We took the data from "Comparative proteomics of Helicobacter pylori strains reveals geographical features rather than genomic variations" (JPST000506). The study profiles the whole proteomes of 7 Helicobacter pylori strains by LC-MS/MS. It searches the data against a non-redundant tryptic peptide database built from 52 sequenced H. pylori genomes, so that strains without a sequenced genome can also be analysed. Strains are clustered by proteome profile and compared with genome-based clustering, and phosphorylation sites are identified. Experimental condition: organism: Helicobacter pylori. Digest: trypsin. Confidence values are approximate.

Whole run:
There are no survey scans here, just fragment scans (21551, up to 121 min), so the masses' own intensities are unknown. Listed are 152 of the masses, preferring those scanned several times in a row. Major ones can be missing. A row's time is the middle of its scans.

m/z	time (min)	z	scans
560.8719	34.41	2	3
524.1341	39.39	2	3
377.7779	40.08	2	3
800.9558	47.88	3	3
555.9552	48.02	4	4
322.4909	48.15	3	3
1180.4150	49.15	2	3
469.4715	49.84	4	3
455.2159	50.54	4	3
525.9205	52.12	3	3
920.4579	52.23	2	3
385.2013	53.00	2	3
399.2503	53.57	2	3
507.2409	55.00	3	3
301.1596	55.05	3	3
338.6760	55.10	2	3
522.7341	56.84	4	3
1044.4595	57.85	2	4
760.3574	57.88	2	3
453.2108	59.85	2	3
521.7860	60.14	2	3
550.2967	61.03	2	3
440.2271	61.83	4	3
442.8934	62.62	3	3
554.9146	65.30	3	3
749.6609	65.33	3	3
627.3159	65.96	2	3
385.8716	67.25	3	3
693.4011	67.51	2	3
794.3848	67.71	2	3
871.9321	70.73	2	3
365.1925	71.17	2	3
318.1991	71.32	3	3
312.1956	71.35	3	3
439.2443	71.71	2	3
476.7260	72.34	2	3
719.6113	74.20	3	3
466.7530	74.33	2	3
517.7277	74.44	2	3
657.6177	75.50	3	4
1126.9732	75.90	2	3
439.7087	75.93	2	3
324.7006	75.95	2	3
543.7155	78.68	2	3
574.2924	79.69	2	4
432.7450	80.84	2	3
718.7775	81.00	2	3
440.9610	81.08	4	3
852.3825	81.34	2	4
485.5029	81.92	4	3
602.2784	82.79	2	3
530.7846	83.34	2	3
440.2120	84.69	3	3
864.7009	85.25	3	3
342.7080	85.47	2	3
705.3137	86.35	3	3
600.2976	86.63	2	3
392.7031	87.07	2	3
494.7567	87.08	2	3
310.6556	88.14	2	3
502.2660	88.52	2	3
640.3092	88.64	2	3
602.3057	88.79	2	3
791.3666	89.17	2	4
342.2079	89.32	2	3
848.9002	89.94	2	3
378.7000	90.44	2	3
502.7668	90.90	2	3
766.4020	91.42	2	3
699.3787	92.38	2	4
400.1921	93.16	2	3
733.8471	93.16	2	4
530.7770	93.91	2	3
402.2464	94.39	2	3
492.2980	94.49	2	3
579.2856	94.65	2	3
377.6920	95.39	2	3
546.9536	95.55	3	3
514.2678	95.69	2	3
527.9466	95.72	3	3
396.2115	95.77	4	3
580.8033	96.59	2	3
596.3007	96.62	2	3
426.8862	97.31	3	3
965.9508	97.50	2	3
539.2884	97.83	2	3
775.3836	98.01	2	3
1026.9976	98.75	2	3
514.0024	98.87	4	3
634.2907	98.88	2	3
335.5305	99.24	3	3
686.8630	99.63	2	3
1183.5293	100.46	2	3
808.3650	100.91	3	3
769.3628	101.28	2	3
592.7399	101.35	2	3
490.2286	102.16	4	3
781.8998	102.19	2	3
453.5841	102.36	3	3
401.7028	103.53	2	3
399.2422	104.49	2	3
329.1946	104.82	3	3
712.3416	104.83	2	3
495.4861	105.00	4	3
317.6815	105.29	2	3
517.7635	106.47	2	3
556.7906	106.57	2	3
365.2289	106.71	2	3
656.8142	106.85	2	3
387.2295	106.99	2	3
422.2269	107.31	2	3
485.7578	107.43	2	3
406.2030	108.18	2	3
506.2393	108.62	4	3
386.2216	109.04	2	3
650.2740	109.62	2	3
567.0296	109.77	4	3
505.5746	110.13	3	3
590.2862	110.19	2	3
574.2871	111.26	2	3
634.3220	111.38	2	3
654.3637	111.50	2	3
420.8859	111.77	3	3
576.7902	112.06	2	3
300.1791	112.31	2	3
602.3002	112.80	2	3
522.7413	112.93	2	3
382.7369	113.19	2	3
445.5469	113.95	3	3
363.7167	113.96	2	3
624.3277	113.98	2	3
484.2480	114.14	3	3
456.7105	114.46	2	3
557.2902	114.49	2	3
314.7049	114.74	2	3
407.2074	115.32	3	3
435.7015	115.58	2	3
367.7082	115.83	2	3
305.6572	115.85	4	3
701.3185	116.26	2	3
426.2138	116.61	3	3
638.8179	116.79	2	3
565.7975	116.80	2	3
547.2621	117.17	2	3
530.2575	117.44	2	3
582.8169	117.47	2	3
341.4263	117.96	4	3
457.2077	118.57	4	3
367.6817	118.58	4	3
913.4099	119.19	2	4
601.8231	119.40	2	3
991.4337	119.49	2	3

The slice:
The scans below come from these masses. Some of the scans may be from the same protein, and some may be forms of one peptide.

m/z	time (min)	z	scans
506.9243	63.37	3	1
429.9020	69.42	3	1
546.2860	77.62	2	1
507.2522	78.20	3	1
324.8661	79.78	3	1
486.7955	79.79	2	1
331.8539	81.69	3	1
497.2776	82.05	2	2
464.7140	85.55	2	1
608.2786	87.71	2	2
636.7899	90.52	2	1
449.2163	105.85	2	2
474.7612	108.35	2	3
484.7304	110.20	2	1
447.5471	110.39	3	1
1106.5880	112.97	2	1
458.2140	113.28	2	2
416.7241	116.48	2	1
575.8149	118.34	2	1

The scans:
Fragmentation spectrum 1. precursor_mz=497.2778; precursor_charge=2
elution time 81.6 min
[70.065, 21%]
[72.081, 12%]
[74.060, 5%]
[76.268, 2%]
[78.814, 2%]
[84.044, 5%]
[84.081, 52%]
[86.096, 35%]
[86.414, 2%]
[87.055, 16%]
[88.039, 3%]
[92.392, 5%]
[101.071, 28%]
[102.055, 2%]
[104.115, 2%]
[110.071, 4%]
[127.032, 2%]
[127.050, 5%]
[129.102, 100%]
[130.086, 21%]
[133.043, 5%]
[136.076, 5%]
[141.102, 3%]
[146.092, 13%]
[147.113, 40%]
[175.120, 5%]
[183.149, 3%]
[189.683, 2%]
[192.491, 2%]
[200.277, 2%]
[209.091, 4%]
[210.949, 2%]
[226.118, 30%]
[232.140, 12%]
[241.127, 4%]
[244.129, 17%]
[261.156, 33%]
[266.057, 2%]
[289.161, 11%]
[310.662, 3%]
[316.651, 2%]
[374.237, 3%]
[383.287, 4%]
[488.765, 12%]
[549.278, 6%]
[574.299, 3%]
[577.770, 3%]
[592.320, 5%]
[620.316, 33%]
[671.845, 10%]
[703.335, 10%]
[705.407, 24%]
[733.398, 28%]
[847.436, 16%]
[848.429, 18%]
Match: TRQYALNK
Probability correct: 95%
Annotated peaks: 129.102: y1-H2O; 84.081: Imm-K-NH3; 147.113: y1; 86.096: Imm-L/I; 620.316: b5; 261.156: y2; 733.398: b6; 101.071: Imm-Q; 705.407: a6; 130.086: y1-NH3; 244.129: y2-NH3; 847.436: b7; 87.055: Imm-N; 488.765: precursor-NH3++; 549.278: b4; 84.044: Imm-Q-NH3; 592.320: a5; 136.076: Imm-Y; 74.060: a1; 241.127: b2-NH3; 310.662: b5++; 374.237: y3

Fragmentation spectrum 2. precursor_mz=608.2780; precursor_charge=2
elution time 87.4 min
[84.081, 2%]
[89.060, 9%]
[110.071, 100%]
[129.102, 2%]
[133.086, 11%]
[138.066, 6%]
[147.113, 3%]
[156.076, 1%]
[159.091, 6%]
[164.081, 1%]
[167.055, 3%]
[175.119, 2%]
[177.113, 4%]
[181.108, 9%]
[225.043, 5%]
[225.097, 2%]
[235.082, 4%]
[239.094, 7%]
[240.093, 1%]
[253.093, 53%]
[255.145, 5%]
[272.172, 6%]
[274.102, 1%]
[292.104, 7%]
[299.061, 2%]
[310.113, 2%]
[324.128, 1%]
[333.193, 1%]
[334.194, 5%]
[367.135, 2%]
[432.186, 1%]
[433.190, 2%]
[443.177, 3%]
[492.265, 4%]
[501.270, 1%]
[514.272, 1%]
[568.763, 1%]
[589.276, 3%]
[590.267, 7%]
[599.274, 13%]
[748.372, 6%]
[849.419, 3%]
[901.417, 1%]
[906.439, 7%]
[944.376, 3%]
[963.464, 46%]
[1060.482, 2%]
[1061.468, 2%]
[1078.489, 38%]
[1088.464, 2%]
Match: HDGGTSFNQPR
Probability correct: 99%
Annotated peaks: 110.071: Imm-H; 253.093: b2; 963.464: y9; 1078.489: y10; 599.274: precursor-H2O++; 906.439: y8; 292.104: b3-H2O; 748.372: y6; 272.172: y2; 255.145: y2-NH3; 235.082: b2-H2O; 849.419: y7; 944.376: b9; 310.113: b3; 1060.482: y10-H2O; 225.097: a2; 1061.468: y10-NH3; 175.119: y1; 367.135: b4; 514.272: y4

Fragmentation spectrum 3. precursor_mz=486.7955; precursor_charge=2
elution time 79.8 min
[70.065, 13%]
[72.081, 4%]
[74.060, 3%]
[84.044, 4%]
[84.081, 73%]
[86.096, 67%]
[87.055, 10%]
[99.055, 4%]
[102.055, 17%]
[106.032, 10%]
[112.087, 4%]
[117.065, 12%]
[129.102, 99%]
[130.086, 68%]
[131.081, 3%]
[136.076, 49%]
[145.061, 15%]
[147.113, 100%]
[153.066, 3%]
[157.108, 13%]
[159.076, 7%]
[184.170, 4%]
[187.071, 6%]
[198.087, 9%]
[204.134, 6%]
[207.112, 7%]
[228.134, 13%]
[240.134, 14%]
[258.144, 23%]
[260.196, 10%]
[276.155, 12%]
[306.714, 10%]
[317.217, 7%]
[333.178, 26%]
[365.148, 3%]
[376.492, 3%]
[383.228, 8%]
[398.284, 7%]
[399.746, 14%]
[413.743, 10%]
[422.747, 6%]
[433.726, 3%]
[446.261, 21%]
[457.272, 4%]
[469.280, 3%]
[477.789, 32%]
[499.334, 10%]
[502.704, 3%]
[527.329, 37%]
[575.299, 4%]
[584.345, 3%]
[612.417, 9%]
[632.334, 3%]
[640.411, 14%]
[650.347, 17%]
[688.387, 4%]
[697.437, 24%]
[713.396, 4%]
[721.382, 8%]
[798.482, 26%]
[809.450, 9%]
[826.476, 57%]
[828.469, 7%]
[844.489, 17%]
Match: RKLELGEK
Probability correct: 75%
Lower-ranked matches: RLKEIGEK, probability 25%
Annotated peaks for the first candidate: 147.113: y1; 129.102: y1-H2O; 84.081: Imm-K-NH3; 130.086: y1-NH3; 86.096: Imm-L/I; 826.476: b7; 527.329: b4; 477.789: precursor-H2O++; 798.482: a7; 333.178: y3; 697.437: b6; 258.144: y2-H2O; 446.261: y4; 102.055: Imm-E; 640.411: b5; 276.155: y2; 499.334: a4; 413.743: b7++; 612.417: a5; 809.450: b7-NH3; 398.284: b3; 159.076: internal GE-CO; 187.071: internal GE; 112.087: Imm-R-NH3; 688.387: y6; 84.044: Imm-E-H2O; 575.299: y5

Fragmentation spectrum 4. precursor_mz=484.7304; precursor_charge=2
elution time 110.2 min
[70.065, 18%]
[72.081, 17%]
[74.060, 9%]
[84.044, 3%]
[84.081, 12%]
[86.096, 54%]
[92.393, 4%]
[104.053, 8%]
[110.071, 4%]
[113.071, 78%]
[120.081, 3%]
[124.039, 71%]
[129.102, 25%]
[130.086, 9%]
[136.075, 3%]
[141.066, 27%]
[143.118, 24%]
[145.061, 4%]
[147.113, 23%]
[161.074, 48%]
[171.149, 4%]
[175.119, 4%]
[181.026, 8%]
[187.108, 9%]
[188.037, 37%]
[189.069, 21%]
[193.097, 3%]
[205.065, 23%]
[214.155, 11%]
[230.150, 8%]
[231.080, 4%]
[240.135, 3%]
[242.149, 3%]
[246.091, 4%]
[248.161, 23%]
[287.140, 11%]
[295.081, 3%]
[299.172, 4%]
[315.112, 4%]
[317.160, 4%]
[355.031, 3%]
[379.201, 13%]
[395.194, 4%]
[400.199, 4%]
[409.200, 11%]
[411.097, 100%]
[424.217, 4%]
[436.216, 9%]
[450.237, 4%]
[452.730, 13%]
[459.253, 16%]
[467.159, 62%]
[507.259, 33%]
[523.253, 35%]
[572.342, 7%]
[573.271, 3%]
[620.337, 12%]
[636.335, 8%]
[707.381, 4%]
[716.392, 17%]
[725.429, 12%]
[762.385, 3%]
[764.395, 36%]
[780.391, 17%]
Match: GMGSIGAM(ox)TK
Probability correct: 65%
Lower-ranked matches: GM(ox)GSIGAMTK, probability 35%
Annotated peaks for the first candidate: 86.096: Imm-L/I; 161.074: a2; 523.253: y5; 129.102: y1-H2O; 248.161: y2; 147.113: y1; 189.069: b2; 780.391: y8; 716.392: y8-CH4SO; 459.253: y5-CH4SO; 452.730: precursor-CH4SO++; 84.081: Imm-K-NH3; 130.086: y1-NH3; 74.060: Imm-T; 104.053: Imm-M; 636.335: y6; 230.150: y2-H2O; 572.342: y6-CH4SO; 395.194: y3; 315.112: b4-H2O; 246.091: b3; 242.149: internal IGA; 762.385: y8-H2O

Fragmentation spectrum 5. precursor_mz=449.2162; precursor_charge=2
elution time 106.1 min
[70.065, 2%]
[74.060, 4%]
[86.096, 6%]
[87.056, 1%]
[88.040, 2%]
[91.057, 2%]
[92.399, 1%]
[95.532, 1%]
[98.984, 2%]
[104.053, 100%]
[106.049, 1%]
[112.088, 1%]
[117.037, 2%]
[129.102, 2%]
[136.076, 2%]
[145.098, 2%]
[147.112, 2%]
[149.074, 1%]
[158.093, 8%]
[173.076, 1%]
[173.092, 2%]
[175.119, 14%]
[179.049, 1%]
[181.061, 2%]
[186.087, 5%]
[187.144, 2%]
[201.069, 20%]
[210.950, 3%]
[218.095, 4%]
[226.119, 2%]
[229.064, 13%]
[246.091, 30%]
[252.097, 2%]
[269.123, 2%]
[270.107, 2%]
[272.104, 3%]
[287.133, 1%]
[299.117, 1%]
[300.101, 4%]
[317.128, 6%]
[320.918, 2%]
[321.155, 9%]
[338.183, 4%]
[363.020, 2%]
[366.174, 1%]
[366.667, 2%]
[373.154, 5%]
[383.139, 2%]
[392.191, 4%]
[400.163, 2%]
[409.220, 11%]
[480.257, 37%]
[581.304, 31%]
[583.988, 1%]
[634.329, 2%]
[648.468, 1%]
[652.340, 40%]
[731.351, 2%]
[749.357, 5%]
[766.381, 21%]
Match: MNATAAYR
Probability correct: 99%
Annotated peaks: 104.053: Imm-M; 652.340: y6; 480.257: y4; 581.304: y5; 246.091: b2; 766.381: y7; 175.119: y1; 229.064: b2-NH3; 409.220: y3; 321.155: y2-NH3; 158.093: y1-NH3; 317.128: b3; 186.087: internal NA; 749.357: y7-NH3; 300.101: b3-NH3; 74.060: Imm-T; 218.095: a2; 338.183: y2; 392.191: y3-NH3; 136.076: Imm-Y; 634.329: y6-H2O; 269.123: internal NAT-H2O; 145.098: internal AT-CO; 173.092: internal AT; 400.163: b4-H2O; 87.056: Imm-N; 112.088: Imm-R-NH3; 299.117: b3-H2O; 287.133: internal NAT

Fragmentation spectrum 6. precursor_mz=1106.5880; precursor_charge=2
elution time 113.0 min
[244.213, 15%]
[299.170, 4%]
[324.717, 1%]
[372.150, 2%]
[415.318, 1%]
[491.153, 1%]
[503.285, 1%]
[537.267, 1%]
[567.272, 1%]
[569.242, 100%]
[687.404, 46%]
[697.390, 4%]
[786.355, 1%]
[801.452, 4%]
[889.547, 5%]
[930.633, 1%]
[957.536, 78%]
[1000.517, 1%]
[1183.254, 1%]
Match: not identified

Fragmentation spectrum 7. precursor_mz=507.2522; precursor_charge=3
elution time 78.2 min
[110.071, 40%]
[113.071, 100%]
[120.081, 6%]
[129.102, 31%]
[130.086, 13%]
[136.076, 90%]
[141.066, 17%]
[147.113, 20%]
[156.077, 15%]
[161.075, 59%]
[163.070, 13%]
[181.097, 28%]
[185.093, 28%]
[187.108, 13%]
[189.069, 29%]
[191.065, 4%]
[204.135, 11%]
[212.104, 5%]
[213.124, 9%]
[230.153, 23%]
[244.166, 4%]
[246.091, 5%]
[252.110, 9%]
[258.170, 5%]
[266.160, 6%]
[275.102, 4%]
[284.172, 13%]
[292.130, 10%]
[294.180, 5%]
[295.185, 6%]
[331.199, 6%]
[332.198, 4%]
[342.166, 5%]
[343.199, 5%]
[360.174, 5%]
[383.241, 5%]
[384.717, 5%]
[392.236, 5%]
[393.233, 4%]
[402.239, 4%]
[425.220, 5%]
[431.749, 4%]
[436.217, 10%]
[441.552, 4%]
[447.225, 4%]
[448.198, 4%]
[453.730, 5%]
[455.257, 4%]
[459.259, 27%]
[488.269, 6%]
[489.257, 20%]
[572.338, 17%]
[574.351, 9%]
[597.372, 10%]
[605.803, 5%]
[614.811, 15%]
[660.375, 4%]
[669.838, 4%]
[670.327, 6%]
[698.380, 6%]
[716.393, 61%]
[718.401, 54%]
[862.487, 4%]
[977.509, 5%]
Match: YQGGHN(deam)AGHTIVHK
Probability correct: 99%
Annotated peaks: 136.076: Imm-Y; 110.071: Imm-H; 129.102: y1-H2O; 147.113: y1; 489.257: y9++; 614.811: y12++; 130.086: y1-NH3; 284.172: y2; 292.130: b2; 597.372: y5; 252.110: internal GGH; 670.327: y13-NH3++; 266.160: y2-H2O; 977.509: y9; 383.241: y3; 605.803: y12-H2O++; 275.102: b2-NH3; 862.487: y8; 431.749: y8++; 669.838: y13-H2O++

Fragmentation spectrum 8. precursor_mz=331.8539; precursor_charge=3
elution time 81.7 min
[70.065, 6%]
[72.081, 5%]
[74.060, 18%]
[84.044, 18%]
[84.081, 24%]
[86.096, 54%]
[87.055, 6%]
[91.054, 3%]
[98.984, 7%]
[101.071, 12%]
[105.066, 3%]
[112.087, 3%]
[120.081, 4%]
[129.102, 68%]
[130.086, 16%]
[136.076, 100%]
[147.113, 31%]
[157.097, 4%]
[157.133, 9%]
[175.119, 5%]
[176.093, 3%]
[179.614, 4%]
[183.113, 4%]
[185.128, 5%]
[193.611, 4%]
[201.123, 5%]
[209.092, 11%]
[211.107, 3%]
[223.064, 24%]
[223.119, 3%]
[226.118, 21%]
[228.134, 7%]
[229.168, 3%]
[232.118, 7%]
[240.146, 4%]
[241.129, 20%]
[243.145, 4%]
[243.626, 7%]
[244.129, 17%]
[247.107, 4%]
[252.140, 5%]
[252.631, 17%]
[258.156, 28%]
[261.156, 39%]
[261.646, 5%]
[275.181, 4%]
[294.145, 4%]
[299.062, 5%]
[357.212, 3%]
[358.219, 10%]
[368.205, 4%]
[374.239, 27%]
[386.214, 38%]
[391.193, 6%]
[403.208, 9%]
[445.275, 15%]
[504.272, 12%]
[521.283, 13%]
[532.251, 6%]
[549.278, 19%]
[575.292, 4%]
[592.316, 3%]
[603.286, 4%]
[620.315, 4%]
The same neutral mass as scan 1, in a different charge state and at about the same time. Shared peaks include that scan's b4, b5, y1, y2 and y3.
Match: TRQYALNK
Probability correct: 99%
Annotated peaks: 136.076: Imm-Y; 129.102: y1-H2O; 86.096: Imm-L/I; 261.156: y2; 386.214: b3; 147.113: y1; 258.156: b2; 374.239: y3; 84.081: Imm-K-NH3; 241.129: b2-NH3; 549.278: b4; 84.044: Imm-Q-NH3; 74.060: y1++; 244.129: y2-NH3; 130.086: y1-NH3; 445.275: y4; 521.283: a4; 101.071: Imm-Q; 358.219: a3; 157.133: internal AL-CO; 228.134: internal LN; 87.055: Imm-N; 532.251: b4-NH3; 185.128: internal AL; 243.145: y2-H2O; 368.205: b3-H2O; 603.286: b5-NH3; 240.146: b2-H2O; 193.611: b3++; 620.315: b5; 112.087: Imm-R-NH3; 592.316: a5; 357.212: y3-NH3

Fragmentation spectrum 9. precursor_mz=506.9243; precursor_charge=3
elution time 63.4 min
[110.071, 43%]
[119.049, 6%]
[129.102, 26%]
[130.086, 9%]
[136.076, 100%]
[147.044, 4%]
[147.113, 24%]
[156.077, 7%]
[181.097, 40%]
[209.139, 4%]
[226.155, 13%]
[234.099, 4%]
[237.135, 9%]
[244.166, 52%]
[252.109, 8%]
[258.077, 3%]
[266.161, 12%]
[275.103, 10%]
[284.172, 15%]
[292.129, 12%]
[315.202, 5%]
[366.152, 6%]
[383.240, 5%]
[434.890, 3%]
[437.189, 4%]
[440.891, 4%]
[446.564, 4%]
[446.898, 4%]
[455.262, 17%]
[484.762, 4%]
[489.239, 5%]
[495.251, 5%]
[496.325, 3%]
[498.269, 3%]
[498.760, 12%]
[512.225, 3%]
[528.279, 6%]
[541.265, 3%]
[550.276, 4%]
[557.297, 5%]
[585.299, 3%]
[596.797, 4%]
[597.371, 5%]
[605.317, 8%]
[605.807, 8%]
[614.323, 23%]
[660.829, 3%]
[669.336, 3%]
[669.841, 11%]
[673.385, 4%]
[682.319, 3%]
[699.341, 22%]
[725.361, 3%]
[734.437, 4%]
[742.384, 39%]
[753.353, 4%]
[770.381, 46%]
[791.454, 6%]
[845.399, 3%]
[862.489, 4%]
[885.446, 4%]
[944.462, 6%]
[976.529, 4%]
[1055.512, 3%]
Compared with scan 7, this peptide measures about 0.98 Da lighter. Shared peaks include scan 7's b2, y1, y2, y3, y5 and y8. Moved by the same mass, divided by the ion's charge: scan 7's y9 to 976.529, y12++ to 614.323.
Match: YQGGHNAGHTIVHK
Probability correct: 99%
Annotated peaks: 136.076: Imm-Y; 110.071: Imm-H; 129.102: y1-H2O; 147.113: y1; 614.323: y12++; 284.172: y2; 292.129: b2; 266.161: y2-H2O; 669.841: y13-NH3++; 275.103: b2-NH3; 130.086: y1-NH3; 237.135: internal VH; 605.317: y12-H2O++; 252.109: internal HN; 605.807: y12-NH3++; 791.454: y7; 366.152: internal GGHN; 383.240: y3; 557.297: y10++; 597.371: y5; 862.489: y8; 734.437: y6; 209.139: internal VH-CO; 976.529: y9; 496.325: y4; 512.225: b10++

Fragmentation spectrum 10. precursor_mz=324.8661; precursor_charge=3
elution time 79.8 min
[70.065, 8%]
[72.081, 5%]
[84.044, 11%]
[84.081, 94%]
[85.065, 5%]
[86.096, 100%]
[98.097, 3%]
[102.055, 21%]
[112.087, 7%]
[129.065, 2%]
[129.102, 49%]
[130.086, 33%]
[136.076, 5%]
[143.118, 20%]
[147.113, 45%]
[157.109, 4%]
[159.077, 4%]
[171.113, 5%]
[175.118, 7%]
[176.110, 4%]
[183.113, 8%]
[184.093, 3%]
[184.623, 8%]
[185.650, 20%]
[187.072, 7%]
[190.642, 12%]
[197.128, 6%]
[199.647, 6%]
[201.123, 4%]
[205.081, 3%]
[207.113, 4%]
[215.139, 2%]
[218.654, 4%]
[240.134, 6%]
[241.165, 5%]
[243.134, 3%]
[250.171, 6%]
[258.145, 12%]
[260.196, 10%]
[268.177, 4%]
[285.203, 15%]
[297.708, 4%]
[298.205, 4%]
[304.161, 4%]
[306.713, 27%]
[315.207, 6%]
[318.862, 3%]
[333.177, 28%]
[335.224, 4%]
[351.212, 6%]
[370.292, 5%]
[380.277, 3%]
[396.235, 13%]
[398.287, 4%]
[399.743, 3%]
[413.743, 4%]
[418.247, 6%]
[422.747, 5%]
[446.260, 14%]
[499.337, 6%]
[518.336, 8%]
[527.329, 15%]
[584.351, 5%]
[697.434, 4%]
Match: RKLELGEK
Probability correct: 99%
Annotated peaks: 86.096: Imm-L/I; 84.081: Imm-K-NH3; 129.102: y1-H2O; 147.113: y1; 130.086: y1-NH3; 333.177: y3; 102.055: Imm-E; 143.118: internal LG-CO; 285.203: b2; 527.329: b4; 446.260: y4; 258.145: y2-H2O; 190.642: b3-H2O++; 84.044: Imm-E-H2O; 112.087: Imm-R-NH3; 187.072: internal GE; 199.647: b3++; 499.337: a4; 171.113: internal LG; 370.292: a3; 268.177: b2-NH3; 697.434: b6; 159.077: internal GE-CO; 398.287: b3; 413.743: b7++; 399.743: y7-H2O++; 380.277: b3-H2O; 243.134: internal LE; 318.862: precursor-H2O+++; 215.139: internal LE-CO

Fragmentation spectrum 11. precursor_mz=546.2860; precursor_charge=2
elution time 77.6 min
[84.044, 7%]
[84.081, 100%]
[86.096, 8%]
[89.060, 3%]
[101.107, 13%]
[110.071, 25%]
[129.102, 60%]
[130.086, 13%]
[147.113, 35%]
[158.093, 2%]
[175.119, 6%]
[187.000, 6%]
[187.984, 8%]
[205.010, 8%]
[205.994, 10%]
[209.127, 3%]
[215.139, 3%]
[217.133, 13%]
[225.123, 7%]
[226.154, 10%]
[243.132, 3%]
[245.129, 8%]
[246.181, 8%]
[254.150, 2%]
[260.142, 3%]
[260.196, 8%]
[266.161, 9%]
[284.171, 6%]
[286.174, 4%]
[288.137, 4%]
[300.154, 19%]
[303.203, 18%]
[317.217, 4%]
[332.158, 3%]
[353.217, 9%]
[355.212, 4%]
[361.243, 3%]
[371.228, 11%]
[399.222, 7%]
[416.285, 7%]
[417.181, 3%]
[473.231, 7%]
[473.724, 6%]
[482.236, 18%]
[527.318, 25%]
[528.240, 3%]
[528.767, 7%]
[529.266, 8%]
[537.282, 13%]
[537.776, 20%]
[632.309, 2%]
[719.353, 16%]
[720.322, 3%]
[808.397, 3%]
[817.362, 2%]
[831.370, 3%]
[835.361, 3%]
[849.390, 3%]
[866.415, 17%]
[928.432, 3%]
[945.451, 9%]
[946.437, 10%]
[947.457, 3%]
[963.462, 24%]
Match: KPFSYANHK
Probability correct: 99%
Annotated peaks: 84.081: Imm-K-NH3; 129.102: y1-H2O; 147.113: y1; 110.071: Imm-H; 963.462: y8; 537.776: precursor-NH3++; 482.236: y8++; 866.415: y7; 719.353: y6; 130.086: y1-NH3; 537.282: precursor-H2O++; 101.107: a1; 946.437: y8-NH3; 226.154: b2; 266.161: y2-H2O; 945.451: b8; 473.231: b8++; 473.724: y8-NH3++; 284.171: y2; 355.212: b3-H2O; 849.390: y7-NH3; 928.432: b8-NH3; 332.158: internal PFS; 808.397: b7; 209.127: b2-NH3; 632.309: y5

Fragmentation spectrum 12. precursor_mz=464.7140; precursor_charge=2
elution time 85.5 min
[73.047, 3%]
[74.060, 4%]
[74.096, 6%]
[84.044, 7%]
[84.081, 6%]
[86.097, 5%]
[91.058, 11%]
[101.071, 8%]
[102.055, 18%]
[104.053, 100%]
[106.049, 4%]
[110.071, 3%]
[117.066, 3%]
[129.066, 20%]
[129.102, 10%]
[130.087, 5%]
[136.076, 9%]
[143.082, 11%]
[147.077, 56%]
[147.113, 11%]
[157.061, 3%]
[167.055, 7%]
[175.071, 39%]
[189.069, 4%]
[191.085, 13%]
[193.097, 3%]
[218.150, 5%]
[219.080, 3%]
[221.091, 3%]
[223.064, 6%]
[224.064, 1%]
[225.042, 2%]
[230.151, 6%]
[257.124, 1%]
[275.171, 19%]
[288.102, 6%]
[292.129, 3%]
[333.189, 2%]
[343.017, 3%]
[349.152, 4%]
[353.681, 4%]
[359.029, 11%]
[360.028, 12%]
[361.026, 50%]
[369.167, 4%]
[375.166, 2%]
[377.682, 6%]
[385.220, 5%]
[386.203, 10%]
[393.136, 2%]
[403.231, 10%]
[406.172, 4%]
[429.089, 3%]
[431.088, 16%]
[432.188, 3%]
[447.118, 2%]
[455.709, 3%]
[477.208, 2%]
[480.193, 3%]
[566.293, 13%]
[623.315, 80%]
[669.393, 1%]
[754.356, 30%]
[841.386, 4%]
Match: SSMGYQGAK
Probability correct: 99%
Annotated peaks: 104.053: Imm-M; 623.315: y6; 147.077: a2; 175.071: b2; 754.356: y7; 129.066: internal GA; 275.171: y3; 191.085: internal SM-CO; 566.293: y5; 147.113: y1; 386.203: y4-NH3; 129.102: y1-H2O; 403.231: y4; 136.076: Imm-Y; 101.071: Imm-Q; 84.044: Imm-Q-NH3; 377.682: y7++; 84.081: Imm-K-NH3; 288.102: b3-H2O; 130.087: y1-NH3; 385.220: y4-H2O; 218.150: y2; 369.167: y7-NH3++; 189.069: internal MG; 406.172: internal GYQG; 349.152: internal GYQ; 841.386: y8; 157.061: b2-H2O; 292.129: internal YQ; 193.097: internal GY-CO; 221.091: internal GY; 480.193: internal MGYQ; 219.080: internal SM; 455.709: precursor-H2O++; 257.124: internal QGA

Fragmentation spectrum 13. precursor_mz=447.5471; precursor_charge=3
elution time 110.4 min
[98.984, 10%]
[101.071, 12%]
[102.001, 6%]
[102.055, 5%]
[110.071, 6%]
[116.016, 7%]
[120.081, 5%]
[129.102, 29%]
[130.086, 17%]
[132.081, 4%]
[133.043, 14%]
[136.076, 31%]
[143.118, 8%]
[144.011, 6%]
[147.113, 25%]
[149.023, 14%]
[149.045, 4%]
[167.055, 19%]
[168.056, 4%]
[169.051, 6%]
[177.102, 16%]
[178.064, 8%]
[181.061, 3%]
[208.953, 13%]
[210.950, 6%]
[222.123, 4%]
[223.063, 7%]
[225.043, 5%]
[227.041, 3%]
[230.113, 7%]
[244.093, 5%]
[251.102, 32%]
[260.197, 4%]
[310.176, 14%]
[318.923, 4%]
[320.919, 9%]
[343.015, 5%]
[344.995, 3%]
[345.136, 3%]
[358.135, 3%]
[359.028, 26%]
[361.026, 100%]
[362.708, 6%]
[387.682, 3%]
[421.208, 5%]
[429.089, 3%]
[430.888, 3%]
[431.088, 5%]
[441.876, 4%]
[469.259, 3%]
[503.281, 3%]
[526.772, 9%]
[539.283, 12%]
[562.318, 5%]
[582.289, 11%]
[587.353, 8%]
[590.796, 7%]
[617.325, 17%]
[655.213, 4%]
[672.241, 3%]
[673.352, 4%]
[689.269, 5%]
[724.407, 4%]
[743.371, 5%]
Match: C(cam)QDREITQYK
Probability correct: 99%
Annotated peaks: 136.076: Imm-Y; 129.102: y1-H2O; 147.113: y1; 130.086: y1-NH3; 133.043: a1; 310.176: y2; 539.283: y4; 101.071: Imm-Q; 582.289: y9-NH3++; 526.772: y8++; 590.796: y9++; 689.269: b5; 102.055: Imm-E; 421.208: y3-NH3; 441.876: precursor-NH3+++; 469.259: y7++; 345.136: b5++; 672.241: b5-NH3

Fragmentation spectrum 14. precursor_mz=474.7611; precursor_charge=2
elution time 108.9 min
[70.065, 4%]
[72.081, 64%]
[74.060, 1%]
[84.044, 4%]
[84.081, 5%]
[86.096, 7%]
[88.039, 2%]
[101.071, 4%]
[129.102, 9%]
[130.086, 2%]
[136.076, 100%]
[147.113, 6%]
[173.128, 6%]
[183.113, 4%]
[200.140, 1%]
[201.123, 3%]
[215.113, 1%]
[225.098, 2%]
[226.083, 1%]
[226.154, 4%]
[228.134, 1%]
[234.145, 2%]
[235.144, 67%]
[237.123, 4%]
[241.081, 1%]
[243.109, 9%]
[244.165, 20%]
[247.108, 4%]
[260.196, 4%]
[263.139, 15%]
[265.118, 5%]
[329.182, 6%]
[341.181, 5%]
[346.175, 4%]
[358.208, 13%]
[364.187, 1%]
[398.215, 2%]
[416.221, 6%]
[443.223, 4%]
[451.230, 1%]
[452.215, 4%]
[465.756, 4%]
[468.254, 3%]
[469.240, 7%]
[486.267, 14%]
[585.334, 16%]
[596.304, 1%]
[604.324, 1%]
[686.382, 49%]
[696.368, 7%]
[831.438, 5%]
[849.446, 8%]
Match: VYTVQNPK
Probability correct: 99%
Annotated peaks: 136.076: Imm-Y; 235.144: a2; 72.081: Imm-V; 686.382: y6; 244.165: y2; 585.334: y5; 263.139: b2; 486.267: y4; 358.208: y3; 129.102: y1-H2O; 243.109: internal QN; 849.446: y7; 469.240: y4-NH3; 147.113: y1; 416.221: y7-H2O++; 173.128: internal TV-CO; 329.182: internal TVQ; 84.081: Imm-K-NH3; 831.438: y7-H2O; 341.181: y3-NH3; 265.118: internal YT; 101.071: Imm-Q; 346.175: b3-H2O; 183.113: internal TV-H2O; 247.108: internal YT-H2O; 70.065: Imm-P; 84.044: Imm-Q-NH3; 443.223: internal TVQN; 226.154: y2-H2O; 237.123: internal YT-CO; 465.756: precursor-H2O++; 201.123: internal TV; 468.254: y4-H2O; 130.086: y1-NH3; 200.140: internal VQ-CO; 364.187: b3; 228.134: internal VQ; 215.113: internal QN-CO; 74.060: Imm-T

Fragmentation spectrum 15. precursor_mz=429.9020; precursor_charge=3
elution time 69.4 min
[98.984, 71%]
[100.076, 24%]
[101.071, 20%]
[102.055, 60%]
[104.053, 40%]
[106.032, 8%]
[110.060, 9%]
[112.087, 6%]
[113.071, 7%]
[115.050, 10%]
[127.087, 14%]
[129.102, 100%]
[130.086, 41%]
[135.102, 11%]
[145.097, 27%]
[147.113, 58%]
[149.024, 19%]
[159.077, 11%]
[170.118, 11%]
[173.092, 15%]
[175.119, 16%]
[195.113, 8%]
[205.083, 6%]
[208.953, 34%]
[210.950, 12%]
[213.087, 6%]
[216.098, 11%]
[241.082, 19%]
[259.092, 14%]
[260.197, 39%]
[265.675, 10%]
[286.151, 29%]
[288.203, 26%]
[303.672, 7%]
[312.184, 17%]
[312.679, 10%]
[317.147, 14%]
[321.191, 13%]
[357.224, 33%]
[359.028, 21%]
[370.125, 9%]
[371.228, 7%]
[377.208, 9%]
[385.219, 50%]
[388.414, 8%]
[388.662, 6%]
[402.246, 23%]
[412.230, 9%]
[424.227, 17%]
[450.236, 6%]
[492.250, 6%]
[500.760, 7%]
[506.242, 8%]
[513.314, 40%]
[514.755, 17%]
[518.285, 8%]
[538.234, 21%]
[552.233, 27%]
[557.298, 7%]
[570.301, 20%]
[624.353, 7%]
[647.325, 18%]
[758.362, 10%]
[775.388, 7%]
Match: REVKQEEEIK
Probability correct: 99%
Annotated peaks: 129.102: y1-H2O; 102.055: Imm-E; 147.113: y1; 385.219: b3; 130.086: y1-NH3; 513.314: b4; 260.197: y2; 357.224: a3; 286.151: b2; 101.071: Imm-Q; 647.325: y5; 312.184: b5-H2O++; 424.227: precursor-NH3+++; 514.755: b8++; 321.191: b5++; 758.362: y6-NH3; 312.679: b5-NH3++; 506.242: b8-NH3++; 518.285: y4; 775.388: y6; 557.298: y9-H2O++; 624.353: b5-NH3; 371.228: y3-H2O; 450.236: b7++; 112.087: Imm-R-NH3

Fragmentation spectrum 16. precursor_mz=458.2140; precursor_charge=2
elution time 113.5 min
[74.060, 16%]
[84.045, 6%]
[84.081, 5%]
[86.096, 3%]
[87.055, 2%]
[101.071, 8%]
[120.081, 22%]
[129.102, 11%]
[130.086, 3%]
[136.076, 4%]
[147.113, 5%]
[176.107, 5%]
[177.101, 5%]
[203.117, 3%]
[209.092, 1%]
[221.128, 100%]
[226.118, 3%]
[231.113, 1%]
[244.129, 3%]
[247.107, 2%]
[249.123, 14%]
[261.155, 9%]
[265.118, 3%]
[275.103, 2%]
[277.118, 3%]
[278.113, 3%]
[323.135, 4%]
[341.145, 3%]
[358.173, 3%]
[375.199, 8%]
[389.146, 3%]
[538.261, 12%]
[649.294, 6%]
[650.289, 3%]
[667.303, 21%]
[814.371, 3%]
Match: TFEYNNK
Probability correct: 99%
Annotated peaks: 221.128: a2; 120.081: Imm-F; 667.303: y5; 74.060: a1; 249.123: b2; 538.261: y4; 129.102: y1-H2O; 261.155: y2; 375.199: y3; 649.294: y5-H2O; 84.045: Imm-E-H2O; 147.113: y1; 84.081: Imm-K-NH3; 136.076: Imm-Y; 358.173: y3-NH3; 814.371: y6; 244.129: y2-NH3; 278.113: internal YN; 130.086: y1-NH3; 277.118: internal FE; 87.055: Imm-N; 231.113: b2-H2O

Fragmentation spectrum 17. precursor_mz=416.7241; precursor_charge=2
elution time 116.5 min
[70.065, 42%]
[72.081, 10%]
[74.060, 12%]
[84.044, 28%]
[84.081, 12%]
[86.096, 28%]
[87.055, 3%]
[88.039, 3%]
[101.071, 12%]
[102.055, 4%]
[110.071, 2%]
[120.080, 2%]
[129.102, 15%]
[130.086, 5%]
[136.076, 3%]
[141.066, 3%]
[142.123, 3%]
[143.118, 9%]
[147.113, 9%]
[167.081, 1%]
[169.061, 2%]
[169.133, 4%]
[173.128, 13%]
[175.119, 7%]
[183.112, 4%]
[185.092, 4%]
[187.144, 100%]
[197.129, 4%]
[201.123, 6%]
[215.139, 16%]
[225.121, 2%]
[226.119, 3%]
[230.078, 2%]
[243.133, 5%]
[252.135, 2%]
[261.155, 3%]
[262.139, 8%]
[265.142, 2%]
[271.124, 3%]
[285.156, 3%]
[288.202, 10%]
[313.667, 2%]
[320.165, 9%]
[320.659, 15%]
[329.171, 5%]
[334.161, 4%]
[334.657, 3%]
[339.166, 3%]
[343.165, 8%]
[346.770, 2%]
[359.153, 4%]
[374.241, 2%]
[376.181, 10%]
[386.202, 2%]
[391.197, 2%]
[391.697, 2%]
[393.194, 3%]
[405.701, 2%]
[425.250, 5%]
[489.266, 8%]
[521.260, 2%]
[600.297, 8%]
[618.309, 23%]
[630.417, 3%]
Match: TIELNDK
Probability correct: 85%
Annotated peaks: 187.144: a2; 84.044: Imm-E-H2O; 86.096: Imm-L/I; 618.309: y5; 215.139: b2; 129.102: y1-H2O; 74.060: a1; 84.081: Imm-K-NH3; 376.181: y3; 147.113: y1; 600.297: y5-H2O; 489.266: y4; 262.139: y2; 130.086: y1-NH3; 243.133: internal IE; 197.129: b2-H2O; 359.153: y3-NH3; 102.055: Imm-E; 87.055: Imm-N; 88.039: Imm-D; 230.078: internal ND; 225.121: internal IE-H2O

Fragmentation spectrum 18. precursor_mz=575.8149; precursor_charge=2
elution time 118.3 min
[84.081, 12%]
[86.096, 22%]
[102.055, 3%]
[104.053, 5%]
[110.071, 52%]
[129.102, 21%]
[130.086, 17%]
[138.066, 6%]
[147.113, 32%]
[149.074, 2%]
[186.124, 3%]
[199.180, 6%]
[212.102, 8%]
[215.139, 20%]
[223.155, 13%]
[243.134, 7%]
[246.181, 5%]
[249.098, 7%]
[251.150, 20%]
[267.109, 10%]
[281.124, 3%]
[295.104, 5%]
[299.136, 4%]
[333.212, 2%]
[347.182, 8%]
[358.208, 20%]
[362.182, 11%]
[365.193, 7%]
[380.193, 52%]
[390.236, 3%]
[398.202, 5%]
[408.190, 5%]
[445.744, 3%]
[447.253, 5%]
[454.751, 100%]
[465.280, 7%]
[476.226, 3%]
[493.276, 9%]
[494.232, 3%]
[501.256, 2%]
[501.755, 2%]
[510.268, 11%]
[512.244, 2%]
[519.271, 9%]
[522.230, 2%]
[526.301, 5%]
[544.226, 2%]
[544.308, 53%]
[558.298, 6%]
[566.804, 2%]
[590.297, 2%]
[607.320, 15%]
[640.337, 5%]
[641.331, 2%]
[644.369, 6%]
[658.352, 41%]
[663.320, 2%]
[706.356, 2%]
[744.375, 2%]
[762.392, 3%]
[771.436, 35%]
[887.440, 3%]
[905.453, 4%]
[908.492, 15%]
Match: LEHLNPGGSVK
Probability correct: 99%
Annotated peaks: 454.751: y9++; 544.308: y6; 380.193: b3; 110.071: Imm-H; 658.352: y7; 771.436: y8; 147.113: y1; 86.096: Imm-L/I; 129.102: y1-H2O; 215.139: a2; 251.150: internal HL; 130.086: y1-NH3; 908.492: y9; 607.320: b5; 223.155: internal HL-CO; 84.081: Imm-K-NH3; 362.182: b3-H2O; 510.268: y10-H2O++; 267.109: internal EH; 519.271: y10++; 493.276: b4; 212.102: internal NP; 249.098: internal EH-H2O; 243.134: b2; 465.280: a4; 365.193: internal HLN; 447.253: y5; 246.181: y2; 398.202: internal PGGSV; 640.337: y7-H2O; 526.301: y6-H2O; 299.136: internal PGGS; 905.453: b9; 445.744: y9-H2O++; 887.440: b9-H2O; 390.236: y4; 494.232: internal EHLN; 102.055: Imm-E; 333.212: y3; 641.331: y7-NH3; 590.297: b5-NH3; 566.804: precursor-H2O++

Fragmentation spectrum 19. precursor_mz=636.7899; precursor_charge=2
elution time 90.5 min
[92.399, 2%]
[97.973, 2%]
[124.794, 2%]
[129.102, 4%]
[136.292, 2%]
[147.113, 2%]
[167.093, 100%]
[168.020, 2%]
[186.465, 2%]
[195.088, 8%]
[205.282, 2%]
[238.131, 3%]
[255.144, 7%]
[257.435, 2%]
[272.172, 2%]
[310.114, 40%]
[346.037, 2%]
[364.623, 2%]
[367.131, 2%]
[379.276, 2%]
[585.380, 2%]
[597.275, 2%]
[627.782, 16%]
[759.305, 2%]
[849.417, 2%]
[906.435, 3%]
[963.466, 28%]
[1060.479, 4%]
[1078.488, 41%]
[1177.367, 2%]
Against scan 2, this peptide measures about 57.02 Da heavier. Shared peaks include scan 2's y2, y7, y8, y9 and y10. Shifted by that mass: scan 2's b2 to 310.114, b3 to 367.131.
Match: H(cam)DGGTSFNQPR
Probability correct: 75%
Lower-ranked matches: (cam)-HDGGTSFNQPR, probability 15%
Annotated peaks for the first candidate: 167.093: a1; 1078.488: y10; 310.114: b2; 963.466: y9; 627.782: precursor-H2O++; 255.144: y2-NH3; 1060.479: y10-H2O; 906.435: y8; 759.305: b7; 849.417: y7; 367.131: b3; 272.172: y2

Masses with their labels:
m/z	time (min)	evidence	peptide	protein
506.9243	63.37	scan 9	YQGGHNAGHTIVHK	purA
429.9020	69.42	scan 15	REVKQEEEIK	Flagellar biosynthesis protein FlhF (A0A4Y4WXY3)
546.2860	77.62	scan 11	KPFSYANHK	hisS
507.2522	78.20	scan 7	YQGGHN(deam)AGHTIVHK	purA
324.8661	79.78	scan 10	RKLELGEK	mqo
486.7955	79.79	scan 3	RKLELGEK (uncertain)	mqo, if the peptide is right
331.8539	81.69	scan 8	TRQYALNK	mqo
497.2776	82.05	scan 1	TRQYALNK	mqo
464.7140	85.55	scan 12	SSMGYQGAK	guaB
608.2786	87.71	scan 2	HDGGTSFNQPR	Heme transporter BhuA (A0AAD1DAA1)
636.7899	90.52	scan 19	H(cam)DGGTSFNQPR (site uncertain)	Heme transporter BhuA (A0AAD1DAA1)
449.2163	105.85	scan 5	MNATAAYR	Heme transporter BhuA (A0AAD1DAA1)
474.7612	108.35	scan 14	VYTVQNPK	mqo
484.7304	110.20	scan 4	GMGSIGAM(ox)TK (site uncertain)	guaB
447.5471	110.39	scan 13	C(cam)QDREITQYK	YifB family Mg chelatase-like AAA ATPase (A0AAW8XEB4)
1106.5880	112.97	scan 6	unlabelled	-
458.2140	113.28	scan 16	TFEYNNK	Heme transporter BhuA (A0AAD1DAA1)
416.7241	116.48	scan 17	TIELNDK	YifB family Mg chelatase-like AAA ATPase (A0AAW8XEB4)
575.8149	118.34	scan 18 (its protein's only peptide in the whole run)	LEHLNPGGSVK	cysM (rests on one peptide)

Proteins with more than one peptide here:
- Scans 1, 8, 10 and 14: 3 peptides of Malate:quinone oxidoreductase (mqo, O24913). These scans cover residues 79-86, 259-266 and 387-394 of its 450 residues. Scan 3 may belong here too.
- Scans 2, 5, 16 and 19: 3 peptides of Heme transporter BhuA (bhuA_1, A0AAD1DAA1). These scans cover residues 38-44, 175-182 and 310-320 of its 863 residues.
- Scans 4 and 12: 2 peptides of Inosine-5'-monophosphate dehydrogenase (guaB, P56088). These scans cover residues 382-391 and 435-443 of its 481 residues.
- Scans 13 and 17: 2 peptides of YifB family Mg chelatase-like AAA ATPase (RGC53_02545, A0AAW8XEB4). These scans cover residues 183-189 and 372-381 of its 506 residues.